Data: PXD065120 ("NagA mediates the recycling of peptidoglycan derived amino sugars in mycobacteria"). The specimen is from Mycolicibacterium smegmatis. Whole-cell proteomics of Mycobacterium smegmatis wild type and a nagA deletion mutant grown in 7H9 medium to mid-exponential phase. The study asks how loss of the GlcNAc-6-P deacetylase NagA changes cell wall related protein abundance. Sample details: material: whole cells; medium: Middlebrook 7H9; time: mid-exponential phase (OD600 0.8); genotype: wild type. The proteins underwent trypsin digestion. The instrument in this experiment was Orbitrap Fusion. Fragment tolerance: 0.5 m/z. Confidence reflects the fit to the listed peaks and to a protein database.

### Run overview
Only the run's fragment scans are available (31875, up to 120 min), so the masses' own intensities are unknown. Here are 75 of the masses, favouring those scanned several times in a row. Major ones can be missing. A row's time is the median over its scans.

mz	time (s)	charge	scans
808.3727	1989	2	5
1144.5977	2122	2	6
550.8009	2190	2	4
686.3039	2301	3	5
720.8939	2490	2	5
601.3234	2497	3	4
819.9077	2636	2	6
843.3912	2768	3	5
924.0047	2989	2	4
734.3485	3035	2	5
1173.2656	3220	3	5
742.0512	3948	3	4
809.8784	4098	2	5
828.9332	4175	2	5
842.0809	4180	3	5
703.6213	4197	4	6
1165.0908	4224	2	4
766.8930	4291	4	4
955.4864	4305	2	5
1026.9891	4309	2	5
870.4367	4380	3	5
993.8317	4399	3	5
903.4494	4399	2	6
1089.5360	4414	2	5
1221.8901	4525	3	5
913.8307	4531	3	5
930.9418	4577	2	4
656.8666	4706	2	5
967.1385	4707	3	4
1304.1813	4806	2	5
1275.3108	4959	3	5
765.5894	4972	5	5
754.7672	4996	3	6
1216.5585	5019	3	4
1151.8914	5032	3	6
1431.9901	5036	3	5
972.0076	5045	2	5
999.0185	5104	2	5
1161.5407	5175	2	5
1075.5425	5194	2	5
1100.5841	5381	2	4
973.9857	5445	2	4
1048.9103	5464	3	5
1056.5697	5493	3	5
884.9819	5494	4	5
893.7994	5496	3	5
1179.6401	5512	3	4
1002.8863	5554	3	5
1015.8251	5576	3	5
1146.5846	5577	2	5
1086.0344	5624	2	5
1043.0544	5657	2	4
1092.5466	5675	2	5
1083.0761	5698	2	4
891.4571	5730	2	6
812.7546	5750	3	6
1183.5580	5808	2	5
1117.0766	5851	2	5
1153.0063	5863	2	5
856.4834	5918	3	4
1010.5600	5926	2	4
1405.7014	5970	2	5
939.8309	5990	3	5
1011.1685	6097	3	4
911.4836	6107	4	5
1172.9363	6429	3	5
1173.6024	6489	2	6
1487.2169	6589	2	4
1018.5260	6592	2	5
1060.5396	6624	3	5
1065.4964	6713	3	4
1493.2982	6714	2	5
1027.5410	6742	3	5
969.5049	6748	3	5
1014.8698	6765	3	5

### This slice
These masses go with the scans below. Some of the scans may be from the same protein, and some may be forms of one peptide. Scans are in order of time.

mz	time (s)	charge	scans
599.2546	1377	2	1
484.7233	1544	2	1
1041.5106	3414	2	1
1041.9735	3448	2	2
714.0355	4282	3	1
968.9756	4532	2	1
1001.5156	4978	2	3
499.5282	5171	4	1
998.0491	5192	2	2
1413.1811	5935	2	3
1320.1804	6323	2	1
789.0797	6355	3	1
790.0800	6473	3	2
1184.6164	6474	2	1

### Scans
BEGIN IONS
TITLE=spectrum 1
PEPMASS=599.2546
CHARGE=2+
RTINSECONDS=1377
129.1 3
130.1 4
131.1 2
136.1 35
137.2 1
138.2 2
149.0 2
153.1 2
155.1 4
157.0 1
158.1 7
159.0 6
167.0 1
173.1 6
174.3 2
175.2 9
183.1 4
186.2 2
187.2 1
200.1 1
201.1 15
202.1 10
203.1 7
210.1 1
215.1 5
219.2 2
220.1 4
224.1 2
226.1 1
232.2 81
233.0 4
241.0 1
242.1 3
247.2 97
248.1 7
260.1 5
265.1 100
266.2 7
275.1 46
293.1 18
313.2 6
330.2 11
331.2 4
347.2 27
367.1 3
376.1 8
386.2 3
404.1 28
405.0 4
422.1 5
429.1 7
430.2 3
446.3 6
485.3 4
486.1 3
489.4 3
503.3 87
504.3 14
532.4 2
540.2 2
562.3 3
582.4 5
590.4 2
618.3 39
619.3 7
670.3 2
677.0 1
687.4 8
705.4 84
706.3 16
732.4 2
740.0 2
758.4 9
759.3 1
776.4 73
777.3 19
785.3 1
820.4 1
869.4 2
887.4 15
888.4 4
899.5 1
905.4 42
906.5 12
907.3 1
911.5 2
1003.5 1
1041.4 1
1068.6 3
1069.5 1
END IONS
Fragment ions: 175.2 y1 | 232.2 y2 | 347.2 y3 | 446.3 y4 | 503.3 y5 | 618.3 y6 | 705.4 y7 | 776.4 y8 | 905.4 y9 | 1068.6 y10 | 293.1 b2 | 422.1 b3 | 158.1 y1-NH3 | 215.1 y2-NH3 | 330.2 y3-NH3 | 485.3 y5-H2O | 687.4 y7-H2O | 758.4 y8-H2O | 887.4 y9-H2O | 275.1 b2-H2O | 404.1 b3-H2O | 562.3 b5-H2O | 265.1 a2 | 590.4 prec-H2O^2 | 136.1 immonium Y | 405.0 b3-H2O iso1 | 504.3 y5 iso1 | 619.3 y6 iso1 | 706.3 y7 iso1 | 777.3 y8 iso1 | 906.5 y9 iso1 | 1069.5 y10 iso1
Proposed peptides:
1. EYEASDGVDGR	very strong, 99%
Source protein: Transaldolase (tal, A0QWX9)

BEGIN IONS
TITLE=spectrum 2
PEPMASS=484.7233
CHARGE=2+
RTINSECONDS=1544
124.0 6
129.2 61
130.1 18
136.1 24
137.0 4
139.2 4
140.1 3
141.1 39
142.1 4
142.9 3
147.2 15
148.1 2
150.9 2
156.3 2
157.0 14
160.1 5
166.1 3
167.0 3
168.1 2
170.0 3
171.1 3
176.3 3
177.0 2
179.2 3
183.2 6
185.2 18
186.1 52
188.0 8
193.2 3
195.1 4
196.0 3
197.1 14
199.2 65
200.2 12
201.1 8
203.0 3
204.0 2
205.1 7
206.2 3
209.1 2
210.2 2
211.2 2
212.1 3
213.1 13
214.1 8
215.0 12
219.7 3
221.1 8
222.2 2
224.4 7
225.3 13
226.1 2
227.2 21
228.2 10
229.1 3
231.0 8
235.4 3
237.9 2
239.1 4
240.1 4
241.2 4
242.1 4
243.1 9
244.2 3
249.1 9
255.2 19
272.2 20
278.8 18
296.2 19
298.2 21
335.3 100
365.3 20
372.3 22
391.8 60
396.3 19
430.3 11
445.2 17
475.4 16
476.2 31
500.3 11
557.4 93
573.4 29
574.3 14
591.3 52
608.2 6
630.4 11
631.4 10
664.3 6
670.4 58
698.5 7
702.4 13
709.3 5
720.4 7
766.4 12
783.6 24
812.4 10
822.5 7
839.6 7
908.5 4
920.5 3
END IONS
Fragment ions: 147.2 y1 | 365.3 y3 | 591.3 y5 | 296.2 y5^2 | 720.4 y6 | 249.1 b2 | 822.5 b7 | 129.2 y1-H2O | 573.4 y5-H2O | 702.4 y6-H2O | 231.0 b2-H2O | 221.1 a2 | 574.3 y5-H2O iso1
Proposed peptides:
1. M(ox)TEPEAFK	strong, 90%
Source protein: Transcriptional regulatory protein PdtaR (MSMEG_3246, A0QXB9)

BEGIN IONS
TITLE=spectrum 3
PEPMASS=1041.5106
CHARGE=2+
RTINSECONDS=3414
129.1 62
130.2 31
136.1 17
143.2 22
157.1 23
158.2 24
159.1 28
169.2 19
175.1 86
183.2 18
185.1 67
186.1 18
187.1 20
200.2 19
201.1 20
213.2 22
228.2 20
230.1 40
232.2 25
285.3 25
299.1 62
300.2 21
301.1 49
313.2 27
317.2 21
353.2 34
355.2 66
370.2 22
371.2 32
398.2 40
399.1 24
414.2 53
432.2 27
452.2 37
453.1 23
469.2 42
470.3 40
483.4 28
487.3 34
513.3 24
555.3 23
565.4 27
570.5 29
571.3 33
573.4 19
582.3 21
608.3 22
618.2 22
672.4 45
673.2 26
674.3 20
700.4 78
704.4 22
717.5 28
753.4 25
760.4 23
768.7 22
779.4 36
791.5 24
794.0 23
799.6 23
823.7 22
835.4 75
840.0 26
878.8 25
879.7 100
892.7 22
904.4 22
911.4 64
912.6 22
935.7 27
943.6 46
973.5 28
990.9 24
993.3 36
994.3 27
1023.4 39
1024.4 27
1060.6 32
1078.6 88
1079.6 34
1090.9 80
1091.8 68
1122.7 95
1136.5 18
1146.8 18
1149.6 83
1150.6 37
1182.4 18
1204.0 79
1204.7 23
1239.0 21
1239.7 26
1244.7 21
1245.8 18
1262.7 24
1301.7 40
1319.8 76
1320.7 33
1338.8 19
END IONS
Fragment ions: 355.2 y3 | 571.3 y5 | 672.4 y6 | 835.4 y7 | 1078.6 y10 | 1149.6 y11 | 1262.7 y12 | 1319.8 y13 | 791.5 y15^2 | 892.7 y17^2 | 185.1 b2 | 299.1 b3 | 414.2 b4 | 129.1 y1-H2O | 200.2 y2-H2O | 201.1 y2-NH3 | 582.3 b6-H2O | 157.1 a2 | 136.1 immonium Y | 1079.6 y10 iso1 | 1150.6 y11 iso1 | 1320.7 y13 iso1
Proposed peptides:
1. IANDSVYGLAGSVYTTDHAK	very strong, 99%
Source protein: aldehyde dehydrogenase (NAD(+)) (MSMEG_0309, A0QP86)

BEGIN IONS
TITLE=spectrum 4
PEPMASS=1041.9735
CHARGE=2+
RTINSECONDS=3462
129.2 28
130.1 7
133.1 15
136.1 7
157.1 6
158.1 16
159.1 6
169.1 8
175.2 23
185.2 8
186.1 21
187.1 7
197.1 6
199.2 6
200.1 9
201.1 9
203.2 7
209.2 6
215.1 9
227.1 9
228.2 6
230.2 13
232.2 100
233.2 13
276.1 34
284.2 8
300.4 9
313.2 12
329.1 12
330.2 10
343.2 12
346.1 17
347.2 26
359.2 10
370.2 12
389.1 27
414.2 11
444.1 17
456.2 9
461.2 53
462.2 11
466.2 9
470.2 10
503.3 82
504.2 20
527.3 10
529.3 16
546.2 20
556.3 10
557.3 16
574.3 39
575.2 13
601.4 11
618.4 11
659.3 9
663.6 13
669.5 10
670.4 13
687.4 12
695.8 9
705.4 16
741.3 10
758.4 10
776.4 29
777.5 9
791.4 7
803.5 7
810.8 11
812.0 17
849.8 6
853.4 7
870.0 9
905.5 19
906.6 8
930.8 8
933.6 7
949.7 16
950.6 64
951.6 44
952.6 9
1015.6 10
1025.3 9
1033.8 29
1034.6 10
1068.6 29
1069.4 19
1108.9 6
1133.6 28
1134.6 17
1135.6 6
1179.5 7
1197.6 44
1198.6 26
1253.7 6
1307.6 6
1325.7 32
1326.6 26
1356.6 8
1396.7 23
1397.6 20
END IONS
Against scan 1, this peptide measures about 885.44 Da heavier. Shared peaks include scan 1's y2, y3, y5, y6, y7, y8, y9 and y10.
Fragment ions: 175.2 y1 | 232.2 y2 | 347.2 y3 | 503.3 y5 | 618.4 y6 | 705.4 y7 | 776.4 y8 | 905.5 y9 | 1068.6 y10 | 1197.6 y11 | 1325.7 y12 | 663.6 y12^2 | 1396.7 y13 | 812.0 y15^2 | 949.7 y17^2 | 186.1 b2 | 346.1 b3 | 461.2 b4 | 574.3 b5 | 687.4 b6 | 758.4 b7 | 1015.6 b9 | 157.1 y1-H2O | 1179.5 y11-H2O | 169.1 b2-NH3 | 329.1 b3-NH3 | 444.1 b4-NH3 | 556.3 b5-H2O | 557.3 b5-NH3 | 670.4 b6-NH3 | 741.3 b7-NH3 | 546.2 a5 | 659.3 a6 | 158.1 a2 or y1-NH3 | 136.1 immonium Y | 462.2 b4 iso1 | 504.2 y5 iso1 | 575.2 b5 iso1 | 777.5 y8 iso1 | 906.6 y9 iso1 | 1069.4 y10 iso1 | 1198.6 y11 iso1 | 1326.6 y12 iso1 | 1397.6 y13 iso1
Proposed peptides:
1. NAC(cam)DLLAKEYEASDGVDGR	very strong, 99%
Source protein: Transaldolase (tal, A0QWX9)

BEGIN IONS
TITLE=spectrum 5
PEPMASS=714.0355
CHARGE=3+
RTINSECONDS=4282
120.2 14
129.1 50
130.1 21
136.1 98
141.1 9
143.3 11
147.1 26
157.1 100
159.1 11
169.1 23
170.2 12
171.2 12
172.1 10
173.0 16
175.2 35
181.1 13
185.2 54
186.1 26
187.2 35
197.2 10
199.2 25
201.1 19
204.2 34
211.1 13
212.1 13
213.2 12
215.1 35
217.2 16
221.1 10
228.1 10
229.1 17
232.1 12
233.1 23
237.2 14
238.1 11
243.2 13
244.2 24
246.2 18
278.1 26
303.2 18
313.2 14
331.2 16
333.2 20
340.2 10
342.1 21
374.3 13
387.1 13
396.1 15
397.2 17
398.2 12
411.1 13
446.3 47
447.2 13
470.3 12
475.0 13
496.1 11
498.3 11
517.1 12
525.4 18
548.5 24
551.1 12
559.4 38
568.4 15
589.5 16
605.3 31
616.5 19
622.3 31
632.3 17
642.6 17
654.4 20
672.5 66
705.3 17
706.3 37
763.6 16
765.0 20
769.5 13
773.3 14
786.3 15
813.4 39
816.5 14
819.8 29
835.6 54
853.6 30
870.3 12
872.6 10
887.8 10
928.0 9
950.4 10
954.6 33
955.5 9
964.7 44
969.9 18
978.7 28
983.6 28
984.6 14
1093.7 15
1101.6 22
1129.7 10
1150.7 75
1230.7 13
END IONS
Fragment ions: 147.1 y1 | 204.2 y2 | 374.3 y4 | 548.5 y6 | 605.3 y7 | 706.3 y8 | 853.6 y9 | 954.6 y10 | 1101.6 y11 | 765.0 y15^2 | 813.4 y16^2 | 928.0 y18^2 | 978.7 y19^2 | 185.2 b2 | 129.1 y1-H2O | 498.3 b5-NH3 | 157.1 a2 | 303.2 y3 or y7^2 | 120.2 immonium F | 955.5 y10 iso1
Proposed peptides:
1. ALTDNPALDKFTFTGSSAVGK	very strong, 99%
Source protein: aldehyde dehydrogenase (NAD(+)) (MSMEG_0309, A0QP86)

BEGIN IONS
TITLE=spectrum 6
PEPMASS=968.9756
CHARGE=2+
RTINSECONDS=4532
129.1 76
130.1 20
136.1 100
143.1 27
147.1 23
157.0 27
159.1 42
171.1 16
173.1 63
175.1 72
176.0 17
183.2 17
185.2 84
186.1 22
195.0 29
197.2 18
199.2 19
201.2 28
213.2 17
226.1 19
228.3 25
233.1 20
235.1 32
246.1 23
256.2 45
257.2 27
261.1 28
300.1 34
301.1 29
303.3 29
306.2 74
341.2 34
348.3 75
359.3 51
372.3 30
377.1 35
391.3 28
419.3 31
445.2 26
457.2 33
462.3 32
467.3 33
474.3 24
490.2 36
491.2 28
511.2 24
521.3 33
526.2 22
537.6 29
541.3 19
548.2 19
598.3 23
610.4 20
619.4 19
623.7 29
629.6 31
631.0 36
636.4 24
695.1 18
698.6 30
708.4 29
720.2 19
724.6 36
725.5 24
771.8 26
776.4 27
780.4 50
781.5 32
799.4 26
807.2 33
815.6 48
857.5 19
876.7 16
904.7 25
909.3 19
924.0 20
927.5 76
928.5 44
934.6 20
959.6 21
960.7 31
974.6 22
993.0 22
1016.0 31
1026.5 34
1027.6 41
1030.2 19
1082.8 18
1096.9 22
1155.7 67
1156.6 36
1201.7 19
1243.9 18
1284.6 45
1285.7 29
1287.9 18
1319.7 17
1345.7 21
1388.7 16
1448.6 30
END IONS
Fragment ions: 147.1 y1 | 521.3 y4 | 636.4 y5 | 780.4 y7 | 927.5 y8 | 1026.5 y9 | 1155.7 y10 | 1284.6 y11 | 724.6 y12^2 | 185.2 b2 | 348.3 b3 | 419.3 b4 | 490.2 b5 | 129.1 y1-H2O | 201.2 y2-NH3 | 619.4 y5-NH3 | 391.3 a4 | 462.3 a5 | 136.1 immonium Y | 781.5 y7 iso1 | 928.5 y8 iso1 | 1156.6 y10 iso1 | 1285.7 y11 iso1
Proposed peptides:
1. LAYAAYEEVFGSDRFAK	very strong, 99%
Source protein: Transaldolase (tal, A0QWX9)

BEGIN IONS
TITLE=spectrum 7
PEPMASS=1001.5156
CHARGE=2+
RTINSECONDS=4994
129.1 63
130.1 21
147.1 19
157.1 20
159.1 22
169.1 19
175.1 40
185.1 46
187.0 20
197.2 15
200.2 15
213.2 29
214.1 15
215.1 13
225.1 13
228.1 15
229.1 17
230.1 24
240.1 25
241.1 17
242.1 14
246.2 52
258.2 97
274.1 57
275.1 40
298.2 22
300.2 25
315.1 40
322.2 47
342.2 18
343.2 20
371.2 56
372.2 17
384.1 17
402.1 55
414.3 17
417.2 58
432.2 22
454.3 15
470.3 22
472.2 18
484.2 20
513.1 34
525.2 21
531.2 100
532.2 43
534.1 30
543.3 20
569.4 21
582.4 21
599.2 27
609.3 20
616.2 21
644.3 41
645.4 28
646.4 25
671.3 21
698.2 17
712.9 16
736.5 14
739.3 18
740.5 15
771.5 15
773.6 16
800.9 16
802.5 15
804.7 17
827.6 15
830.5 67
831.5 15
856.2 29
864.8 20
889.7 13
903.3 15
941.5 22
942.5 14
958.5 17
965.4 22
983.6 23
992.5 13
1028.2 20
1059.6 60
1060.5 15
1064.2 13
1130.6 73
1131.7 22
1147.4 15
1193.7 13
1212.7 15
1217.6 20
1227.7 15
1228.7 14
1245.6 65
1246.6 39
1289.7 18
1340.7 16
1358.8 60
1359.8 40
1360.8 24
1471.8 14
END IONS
Fragment ions: 147.1 y1 | 417.2 y4 | 645.4 y6 | 773.6 y7 | 830.5 y8 | 958.5 y9 | 1059.6 y10 | 1130.6 y11 | 1245.6 y12 | 1358.8 y13 | 1471.8 y14 | 736.5 y14^2 | 800.9 y15^2 | 274.1 b2 | 402.1 b3 | 531.2 b4 | 644.3 b5 | 129.1 y1-H2O | 258.2 y2-NH3 | 941.5 y9-NH3 | 384.1 b3-H2O | 513.1 b4-H2O | 739.3 b6-H2O | 246.2 a2 | 616.2 a5 | 992.5 prec-H2O^2 | 159.1 immonium W | 831.5 y8 iso1 | 942.5 y9-NH3 iso1 | 1060.5 y10 iso1 | 1131.7 y11 iso1 | 1246.6 y12 iso1 | 1359.8 y13 iso1
Proposed peptides:
1. SWQELLDATQGQLDAAKK	very strong, 99%
Source protein: Transaldolase (tal, A0QWX9)

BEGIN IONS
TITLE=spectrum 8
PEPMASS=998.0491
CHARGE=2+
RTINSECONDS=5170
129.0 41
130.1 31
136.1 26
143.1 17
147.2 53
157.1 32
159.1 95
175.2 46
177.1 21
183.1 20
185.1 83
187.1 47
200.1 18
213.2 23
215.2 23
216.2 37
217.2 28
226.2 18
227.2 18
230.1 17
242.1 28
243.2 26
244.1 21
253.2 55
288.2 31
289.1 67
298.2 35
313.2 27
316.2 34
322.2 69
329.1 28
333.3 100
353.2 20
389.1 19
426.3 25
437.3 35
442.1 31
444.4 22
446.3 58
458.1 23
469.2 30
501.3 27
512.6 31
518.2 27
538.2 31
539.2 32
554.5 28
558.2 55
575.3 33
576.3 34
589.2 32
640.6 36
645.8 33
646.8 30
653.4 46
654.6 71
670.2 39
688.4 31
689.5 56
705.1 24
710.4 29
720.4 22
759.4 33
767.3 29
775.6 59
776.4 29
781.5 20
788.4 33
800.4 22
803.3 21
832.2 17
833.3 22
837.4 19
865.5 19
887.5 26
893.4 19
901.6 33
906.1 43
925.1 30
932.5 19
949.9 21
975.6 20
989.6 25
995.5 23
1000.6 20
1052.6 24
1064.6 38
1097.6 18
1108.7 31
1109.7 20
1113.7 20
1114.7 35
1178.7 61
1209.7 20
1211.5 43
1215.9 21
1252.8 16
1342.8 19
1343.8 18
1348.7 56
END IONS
Fragment ions: 147.2 y1 | 333.3 y2 | 446.3 y3 | 575.3 y4 | 688.4 y5 | 759.4 y6 | 887.5 y7 | 1000.6 y8 | 1113.7 y9 | 1342.8 y11 | 837.4 y14^2 | 906.1 y15^2 | 185.1 b2 | 322.2 b3 | 437.3 b4 | 538.2 b5 | 653.4 b6 | 781.5 b7 | 995.5 b9 | 1108.7 b10 | 832.2 b15^2 | 129.0 y1-H2O | 157.1 a2 | 159.1 immonium W | 1109.7 b10 iso1 | 1343.8 y11 iso1
Proposed peptides:
1. LAHDTDKTILQAIELWK	very strong, 99%
Source protein: Transaldolase (tal, A0QWX9)

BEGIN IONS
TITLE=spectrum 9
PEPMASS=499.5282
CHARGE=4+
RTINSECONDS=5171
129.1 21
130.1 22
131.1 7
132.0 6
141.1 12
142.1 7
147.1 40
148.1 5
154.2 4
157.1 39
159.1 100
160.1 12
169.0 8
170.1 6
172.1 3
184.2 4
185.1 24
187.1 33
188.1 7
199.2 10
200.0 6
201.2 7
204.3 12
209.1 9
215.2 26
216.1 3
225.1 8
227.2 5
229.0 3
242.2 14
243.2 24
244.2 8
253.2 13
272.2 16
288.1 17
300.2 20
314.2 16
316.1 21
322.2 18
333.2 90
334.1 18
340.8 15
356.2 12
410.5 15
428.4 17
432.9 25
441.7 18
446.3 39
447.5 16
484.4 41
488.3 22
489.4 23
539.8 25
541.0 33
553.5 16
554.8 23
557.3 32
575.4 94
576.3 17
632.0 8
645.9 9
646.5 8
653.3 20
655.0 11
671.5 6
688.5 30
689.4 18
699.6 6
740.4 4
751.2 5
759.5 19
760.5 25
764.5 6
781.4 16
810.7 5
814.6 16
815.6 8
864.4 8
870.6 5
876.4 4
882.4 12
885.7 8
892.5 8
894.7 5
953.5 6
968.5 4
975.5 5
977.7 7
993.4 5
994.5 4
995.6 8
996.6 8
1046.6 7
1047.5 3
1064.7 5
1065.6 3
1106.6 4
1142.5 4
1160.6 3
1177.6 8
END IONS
The same neutral mass as scan 8, in a different charge state and at about the same time. Recurring here: that scan's b7, b9, y1, y2, y3, y4, y5 and y6.
Fragment ions: 147.1 y1 | 333.2 y2 | 446.3 y3 | 575.4 y4 | 288.1 y4^2 | 688.5 y5 | 759.5 y6 | 557.3 y9^2 | 185.1 b2 | 322.2 b3 | 653.3 b6 | 781.4 b7 | 882.4 b8 | 441.7 b8^2 | 995.6 b9 | 554.8 b10^2 | 129.1 y1-H2O | 130.1 y1-NH3 | 316.1 y2-NH3 | 864.4 b8-H2O | 432.9 b8-H2O^2 | 489.4 b9-H2O^2 | 157.1 a2 | 159.1 immonium W | 576.3 y4 iso1 | 689.4 y5 iso1
Proposed peptides:
1. LAHDTDKTILQAIELWK	very strong, 99%
Source protein: Transaldolase (tal, A0QWX9)

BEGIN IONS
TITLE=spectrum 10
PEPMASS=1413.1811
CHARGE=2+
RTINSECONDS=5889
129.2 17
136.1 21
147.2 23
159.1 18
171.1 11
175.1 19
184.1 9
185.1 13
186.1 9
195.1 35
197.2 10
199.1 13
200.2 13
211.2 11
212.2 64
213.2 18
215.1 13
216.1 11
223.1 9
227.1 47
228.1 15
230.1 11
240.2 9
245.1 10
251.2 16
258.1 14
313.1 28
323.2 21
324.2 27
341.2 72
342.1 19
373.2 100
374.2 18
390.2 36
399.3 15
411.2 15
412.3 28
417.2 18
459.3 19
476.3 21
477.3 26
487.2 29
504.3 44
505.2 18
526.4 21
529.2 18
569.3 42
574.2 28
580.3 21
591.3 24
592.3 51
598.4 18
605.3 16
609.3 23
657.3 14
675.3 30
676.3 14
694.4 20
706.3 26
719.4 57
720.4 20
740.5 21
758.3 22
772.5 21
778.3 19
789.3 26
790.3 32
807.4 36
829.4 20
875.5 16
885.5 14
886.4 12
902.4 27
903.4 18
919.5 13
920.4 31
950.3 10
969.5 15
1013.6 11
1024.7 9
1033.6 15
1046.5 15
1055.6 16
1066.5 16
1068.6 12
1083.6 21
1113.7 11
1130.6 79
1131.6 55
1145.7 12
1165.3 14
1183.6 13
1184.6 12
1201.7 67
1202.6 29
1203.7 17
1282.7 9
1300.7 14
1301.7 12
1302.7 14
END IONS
Fragment ions: 147.2 y1 | 373.2 y3 | 605.3 y5 | 719.4 y6 | 919.5 y8 | 1033.6 y9 | 1130.6 y10 | 1201.7 y11 | 1300.7 y12 | 212.2 b2 | 341.2 b3 | 591.3 b5 | 706.3 b6 | 807.4 b7 | 920.4 b8 | 1083.6 b9 | 129.2 y1-H2O | 1183.6 y11-H2O | 1282.7 y12-H2O | 195.1 b2-NH3 | 323.2 b3-H2O | 324.2 b3-NH3 | 574.2 b5-NH3 | 789.3 b7-H2O | 790.3 b7-NH3 | 902.4 b8-H2O | 1066.5 b9-NH3 | 184.1 a2 | 313.1 a3 | 476.3 a4 | 487.2 b4-NH3 or y4-NH3 | 504.3 y4 or b4 | 136.1 immonium Y | 374.2 y3 iso1 | 720.4 y6 iso1 | 1131.6 y10 iso1 | 1202.6 y11 iso1 | 1301.7 y12 iso1
Proposed peptides:
1. NPEYSDTLYVTELVAPNTVNTMPEK	very strong, 99%
Source protein: Transaldolase (tal, A0QWX9)

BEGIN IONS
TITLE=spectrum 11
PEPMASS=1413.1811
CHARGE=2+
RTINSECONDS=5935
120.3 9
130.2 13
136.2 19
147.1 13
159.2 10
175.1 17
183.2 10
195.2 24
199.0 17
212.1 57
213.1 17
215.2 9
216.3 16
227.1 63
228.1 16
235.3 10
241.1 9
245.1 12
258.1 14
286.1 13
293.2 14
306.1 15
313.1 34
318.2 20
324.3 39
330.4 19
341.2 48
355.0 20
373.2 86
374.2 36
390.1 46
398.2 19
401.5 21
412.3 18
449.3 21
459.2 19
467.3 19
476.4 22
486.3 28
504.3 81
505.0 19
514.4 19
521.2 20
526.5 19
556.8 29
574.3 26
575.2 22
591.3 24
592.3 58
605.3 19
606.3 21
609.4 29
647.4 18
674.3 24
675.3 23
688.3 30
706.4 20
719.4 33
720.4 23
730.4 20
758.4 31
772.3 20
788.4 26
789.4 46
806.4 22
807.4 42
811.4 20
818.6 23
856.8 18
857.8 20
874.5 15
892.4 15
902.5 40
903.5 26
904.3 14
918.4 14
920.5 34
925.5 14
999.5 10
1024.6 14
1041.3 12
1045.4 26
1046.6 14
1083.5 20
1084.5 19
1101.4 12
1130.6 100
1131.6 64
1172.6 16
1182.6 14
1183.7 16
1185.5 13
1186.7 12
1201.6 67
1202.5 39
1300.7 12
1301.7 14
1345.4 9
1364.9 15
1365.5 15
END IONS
The same precursor as scan 10. Recurring here: scan 10's b9, y1, y3, y5, y6, y10, y11 and y12.
Fragment ions: 147.1 y1 | 373.2 y3 | 605.3 y5 | 719.4 y6 | 818.6 y7 | 1130.6 y10 | 1201.6 y11 | 1300.7 y12 | 212.1 b2 | 341.2 b3 | 591.3 b5 | 706.4 b6 | 807.4 b7 | 920.5 b8 | 1083.5 b9 | 1182.6 b10 | 1183.7 y11-H2O | 195.2 b2-NH3 | 574.3 b5-NH3 | 688.3 b6-H2O | 789.4 b7-H2O | 902.5 b8-H2O | 313.1 a3 | 476.4 a4 | 892.4 a8 | 486.3 y4-H2O or b4-H2O | 504.3 y4 or b4 | 136.2 immonium Y | 1131.6 y10 iso1 | 1202.5 y11 iso1
Proposed peptides:
1. NPEYSDTLYVTELVAPNTVNTMPEK	very strong, 99%
Source protein: Transaldolase (tal, A0QWX9)

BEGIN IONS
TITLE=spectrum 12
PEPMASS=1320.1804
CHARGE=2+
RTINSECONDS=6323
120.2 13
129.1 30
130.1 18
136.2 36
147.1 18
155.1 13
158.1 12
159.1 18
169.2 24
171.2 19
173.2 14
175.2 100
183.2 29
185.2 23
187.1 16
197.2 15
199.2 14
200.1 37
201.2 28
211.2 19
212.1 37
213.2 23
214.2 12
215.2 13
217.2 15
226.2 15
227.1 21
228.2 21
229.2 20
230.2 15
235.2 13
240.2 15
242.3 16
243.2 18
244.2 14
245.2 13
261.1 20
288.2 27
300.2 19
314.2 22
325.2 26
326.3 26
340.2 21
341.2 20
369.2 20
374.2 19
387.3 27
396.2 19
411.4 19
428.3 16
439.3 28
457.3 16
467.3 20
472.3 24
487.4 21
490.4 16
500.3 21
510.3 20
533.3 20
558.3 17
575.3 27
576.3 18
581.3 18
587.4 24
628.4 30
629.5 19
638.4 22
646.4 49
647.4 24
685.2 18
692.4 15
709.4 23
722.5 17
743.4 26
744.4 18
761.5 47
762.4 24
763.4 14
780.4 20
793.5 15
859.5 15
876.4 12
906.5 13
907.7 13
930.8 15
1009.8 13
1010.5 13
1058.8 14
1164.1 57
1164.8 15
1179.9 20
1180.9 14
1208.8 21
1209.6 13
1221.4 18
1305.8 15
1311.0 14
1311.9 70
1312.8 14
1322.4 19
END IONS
Fragment ions: 175.2 y1 | 533.3 y4 | 646.4 y5 | 761.5 y6 | 930.8 y17^2 | 1164.1 y22^2 | 200.1 b2 | 314.2 b3 | 411.4 b4 | 638.4 b6 | 709.4 b7 | 780.4 b8 | 158.1 y1-NH3 | 428.3 y3-H2O | 628.4 y5-H2O | 743.4 y6-H2O | 183.2 b2-NH3 | 692.4 b7-NH3 | 876.4 y7 or b9-NH3 | 159.1 immonium W | 647.4 y5 iso1
Proposed peptides:
1. AQNPNLAALSAAGVSVWLDDLSRDR	very strong, 99%
Source protein: Transaldolase (tal, A0QWX9)

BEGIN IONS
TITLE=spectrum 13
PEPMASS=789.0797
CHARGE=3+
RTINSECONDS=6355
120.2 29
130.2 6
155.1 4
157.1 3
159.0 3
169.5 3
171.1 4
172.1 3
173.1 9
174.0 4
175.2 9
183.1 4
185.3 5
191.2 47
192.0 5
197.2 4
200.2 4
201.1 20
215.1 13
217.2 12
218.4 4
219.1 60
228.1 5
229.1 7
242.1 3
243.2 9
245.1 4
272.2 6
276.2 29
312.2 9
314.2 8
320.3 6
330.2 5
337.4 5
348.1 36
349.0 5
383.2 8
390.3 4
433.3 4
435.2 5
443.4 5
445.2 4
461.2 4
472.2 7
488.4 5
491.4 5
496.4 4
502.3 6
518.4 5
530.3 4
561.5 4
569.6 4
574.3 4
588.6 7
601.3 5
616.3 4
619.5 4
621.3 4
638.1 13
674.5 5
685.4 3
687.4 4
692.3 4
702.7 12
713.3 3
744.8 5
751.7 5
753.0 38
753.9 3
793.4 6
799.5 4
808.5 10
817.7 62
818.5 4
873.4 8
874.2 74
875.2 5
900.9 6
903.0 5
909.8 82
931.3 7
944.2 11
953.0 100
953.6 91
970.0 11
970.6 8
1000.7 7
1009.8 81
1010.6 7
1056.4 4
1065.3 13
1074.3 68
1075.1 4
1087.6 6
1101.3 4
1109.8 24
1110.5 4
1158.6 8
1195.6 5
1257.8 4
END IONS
Fragment ions: 175.2 y1 | 276.2 y2 | 518.4 y4 | 674.5 y5 | 638.1 y11^2 | 702.7 y12^2 | 753.0 y13^2 | 817.7 y14^2 | 874.2 y15^2 | 909.8 y16^2 | 953.0 y17^2 | 1009.8 y18^2 | 1074.3 y19^2 | 1109.8 y20^2 | 219.1 b2 | 348.1 b3 | 461.2 b4 | 619.5 b6 | 873.4 y7-NH3 | 808.5 y14-H2O^2 | 944.2 y17-H2O^2 | 1065.3 y19-H2O^2 | 201.1 b2-H2O | 530.3 b5-H2O | 191.2 a2 | 120.2 immonium F
Proposed peptides:
1. FAELSALETEVATLSERLETR	very strong, 99%
Source protein: Transcriptional regulatory protein PdtaR (MSMEG_3246, A0QXB9)

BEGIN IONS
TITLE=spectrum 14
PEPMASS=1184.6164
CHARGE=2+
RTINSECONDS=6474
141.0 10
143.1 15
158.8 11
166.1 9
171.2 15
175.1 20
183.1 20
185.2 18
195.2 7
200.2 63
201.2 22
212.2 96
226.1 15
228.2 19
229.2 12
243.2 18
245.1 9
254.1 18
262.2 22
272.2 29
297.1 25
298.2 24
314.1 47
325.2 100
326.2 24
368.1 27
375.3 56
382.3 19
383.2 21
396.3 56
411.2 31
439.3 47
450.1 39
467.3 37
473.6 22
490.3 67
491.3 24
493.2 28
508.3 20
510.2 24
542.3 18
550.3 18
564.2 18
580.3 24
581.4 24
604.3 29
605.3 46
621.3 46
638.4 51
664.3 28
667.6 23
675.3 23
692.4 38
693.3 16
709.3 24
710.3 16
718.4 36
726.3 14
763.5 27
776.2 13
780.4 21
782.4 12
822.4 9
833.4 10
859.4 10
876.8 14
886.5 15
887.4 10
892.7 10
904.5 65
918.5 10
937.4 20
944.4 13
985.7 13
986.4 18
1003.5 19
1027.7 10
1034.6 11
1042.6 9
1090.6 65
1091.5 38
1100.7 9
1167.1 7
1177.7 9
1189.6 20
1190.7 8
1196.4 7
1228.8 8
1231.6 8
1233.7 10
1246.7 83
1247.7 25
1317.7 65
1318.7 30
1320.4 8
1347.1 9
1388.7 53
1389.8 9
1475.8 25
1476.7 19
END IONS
Compared with scan 12, the neutral mass is about 271.13 Da lighter. Shared peaks include that scan's b2, b3, b4, b6, b7, b8 and y1. Shifted by that mass: scan 12's y4 to 262.2 (y2 here), y5 to 375.3 (y3 here), y6 to 490.3 (y4 here).
Fragment ions: 175.1 y1 | 262.2 y2 | 375.3 y3 | 490.3 y4 | 605.3 y5 | 718.4 y6 | 904.5 y7 | 1003.5 y8 | 1090.6 y9 | 1189.6 y10 | 1246.7 y11 | 1317.7 y12 | 1388.7 y13 | 1475.8 y14 | 200.2 b2 | 314.1 b3 | 411.2 b4 | 638.4 b6 | 709.3 b7 | 780.4 b8 | 245.1 y2-NH3 | 886.5 y7-H2O | 1228.8 y11-H2O | 183.1 b2-NH3 | 297.1 b3-NH3 | 508.3 b5-NH3 | 621.3 b6-NH3 | 692.4 b7-NH3 | 763.5 b8-NH3 | 1034.6 b11-NH3 | 383.2 a4 | 491.3 y4 iso1 | 693.3 b7-NH3 iso1 | 1091.5 y9 iso1 | 1190.7 y10 iso1 | 1247.7 y11 iso1 | 1318.7 y12 iso1 | 1389.8 y13 iso1 | 1476.7 y14 iso1
Proposed peptides:
1. AQNPNLAALSAAGVSVWLDDLSR	very strong, 99%
Source protein: Transaldolase (tal, A0QWX9)

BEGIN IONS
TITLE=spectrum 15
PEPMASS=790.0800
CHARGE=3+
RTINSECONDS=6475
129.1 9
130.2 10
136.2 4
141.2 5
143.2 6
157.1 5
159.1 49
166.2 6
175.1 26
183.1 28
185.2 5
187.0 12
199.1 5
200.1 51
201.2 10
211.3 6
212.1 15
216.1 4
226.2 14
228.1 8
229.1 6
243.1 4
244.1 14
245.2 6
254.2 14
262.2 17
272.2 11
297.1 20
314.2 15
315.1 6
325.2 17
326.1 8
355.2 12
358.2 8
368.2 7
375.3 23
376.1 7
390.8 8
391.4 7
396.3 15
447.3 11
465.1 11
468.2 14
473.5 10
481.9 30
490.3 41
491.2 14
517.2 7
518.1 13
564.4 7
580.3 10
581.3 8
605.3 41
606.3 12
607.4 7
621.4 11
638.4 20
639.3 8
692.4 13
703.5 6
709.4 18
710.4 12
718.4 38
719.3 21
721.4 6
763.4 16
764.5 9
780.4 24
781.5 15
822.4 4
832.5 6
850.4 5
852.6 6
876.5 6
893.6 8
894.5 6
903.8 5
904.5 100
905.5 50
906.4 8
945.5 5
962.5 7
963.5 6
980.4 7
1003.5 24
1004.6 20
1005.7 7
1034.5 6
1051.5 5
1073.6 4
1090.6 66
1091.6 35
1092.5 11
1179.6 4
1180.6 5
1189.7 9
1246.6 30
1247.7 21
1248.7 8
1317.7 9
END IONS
Same neutral mass as scan 14, in a different charge state and at about the same time. The peaks in common include that scan's y5, y6, y7, y8, y9, y10, y11 and y12.
Fragment ions: 175.1 y1 | 262.2 y2 | 375.3 y3 | 490.3 y4 | 605.3 y5 | 718.4 y6 | 904.5 y7 | 1003.5 y8 | 1090.6 y9 | 1189.7 y10 | 1246.6 y11 | 1317.7 y12 | 200.1 b2 | 314.2 b3 | 638.4 b6 | 709.4 b7 | 355.2 b7^2 | 780.4 b8 | 893.6 b9 | 980.4 b10 | 1051.5 b11 | 1179.6 b13 | 244.1 y2-H2O | 358.2 y3-NH3 | 1073.6 y9-NH3 | 183.1 b2-NH3 | 297.1 b3-NH3 | 621.4 b6-NH3 | 692.4 b7-NH3 | 763.4 b8-NH3 | 876.5 b9-NH3 | 962.5 b10-H2O | 1034.5 b11-NH3 | 159.1 immonium W | 376.1 y3 iso1 | 491.2 y4 iso1 | 606.3 y5 iso1 | 639.3 b6 iso1 | 719.3 y6 iso1 | 764.5 b8-NH3 iso1 | 781.5 b8 iso1 | 894.5 b9 iso1 | 905.5 y7 iso1 | 1091.6 y9 iso1 | 1247.7 y11 iso1
Proposed peptides:
1. AQNPNLAALSAAGVSVWLDDLSR	very strong, 99%
Source protein: Transaldolase (tal, A0QWX9)

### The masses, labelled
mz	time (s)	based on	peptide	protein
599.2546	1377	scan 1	EYEASDGVDGR	tal
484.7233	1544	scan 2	M(ox)TEPEAFK	Transcriptional regulatory protein PdtaR (A0QXB9)
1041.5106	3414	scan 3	IANDSVYGLAGSVYTTDHAK	aldehyde dehydrogenase (NAD(+)) (A0QP86)
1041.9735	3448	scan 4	NAC(cam)DLLAKEYEASDGVDGR	tal
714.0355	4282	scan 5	ALTDNPALDKFTFTGSSAVGK	aldehyde dehydrogenase (NAD(+)) (A0QP86)
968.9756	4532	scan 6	LAYAAYEEVFGSDRFAK	tal
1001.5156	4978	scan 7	SWQELLDATQGQLDAAKK	tal
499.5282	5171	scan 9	LAHDTDKTILQAIELWK	tal
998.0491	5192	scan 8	LAHDTDKTILQAIELWK	tal
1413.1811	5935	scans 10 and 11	NPEYSDTLYVTELVAPNTVNTMPEK	tal
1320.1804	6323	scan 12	AQNPNLAALSAAGVSVWLDDLSRDR	tal
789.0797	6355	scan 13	FAELSALETEVATLSERLETR	Transcriptional regulatory protein PdtaR (A0QXB9)
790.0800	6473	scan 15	AQNPNLAALSAAGVSVWLDDLSR	tal
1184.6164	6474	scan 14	AQNPNLAALSAAGVSVWLDDLSR	tal

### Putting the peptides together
- Scans 1, 4, 6, 7, 8, 9, 10, 11, 12, 14 and 15: 8 peptides of Transaldolase (tal, A0QWX9). These scans cover residues 2-26, 89-107, 116-132, 239-255, 275-299 and 354-371 of its 371 residues.
- Scans 2 and 13: 2 peptides of Transcriptional regulatory protein PdtaR (MSMEG_3246, A0QXB9). These scans cover residues 130-150 and 166-173 of its 208 residues.
- Scans 3 and 5: 2 peptides of aldehyde dehydrogenase (NAD(+)) (MSMEG_0309, A0QP86). These scans cover residues 228-248 and 417-436 of its 497 residues.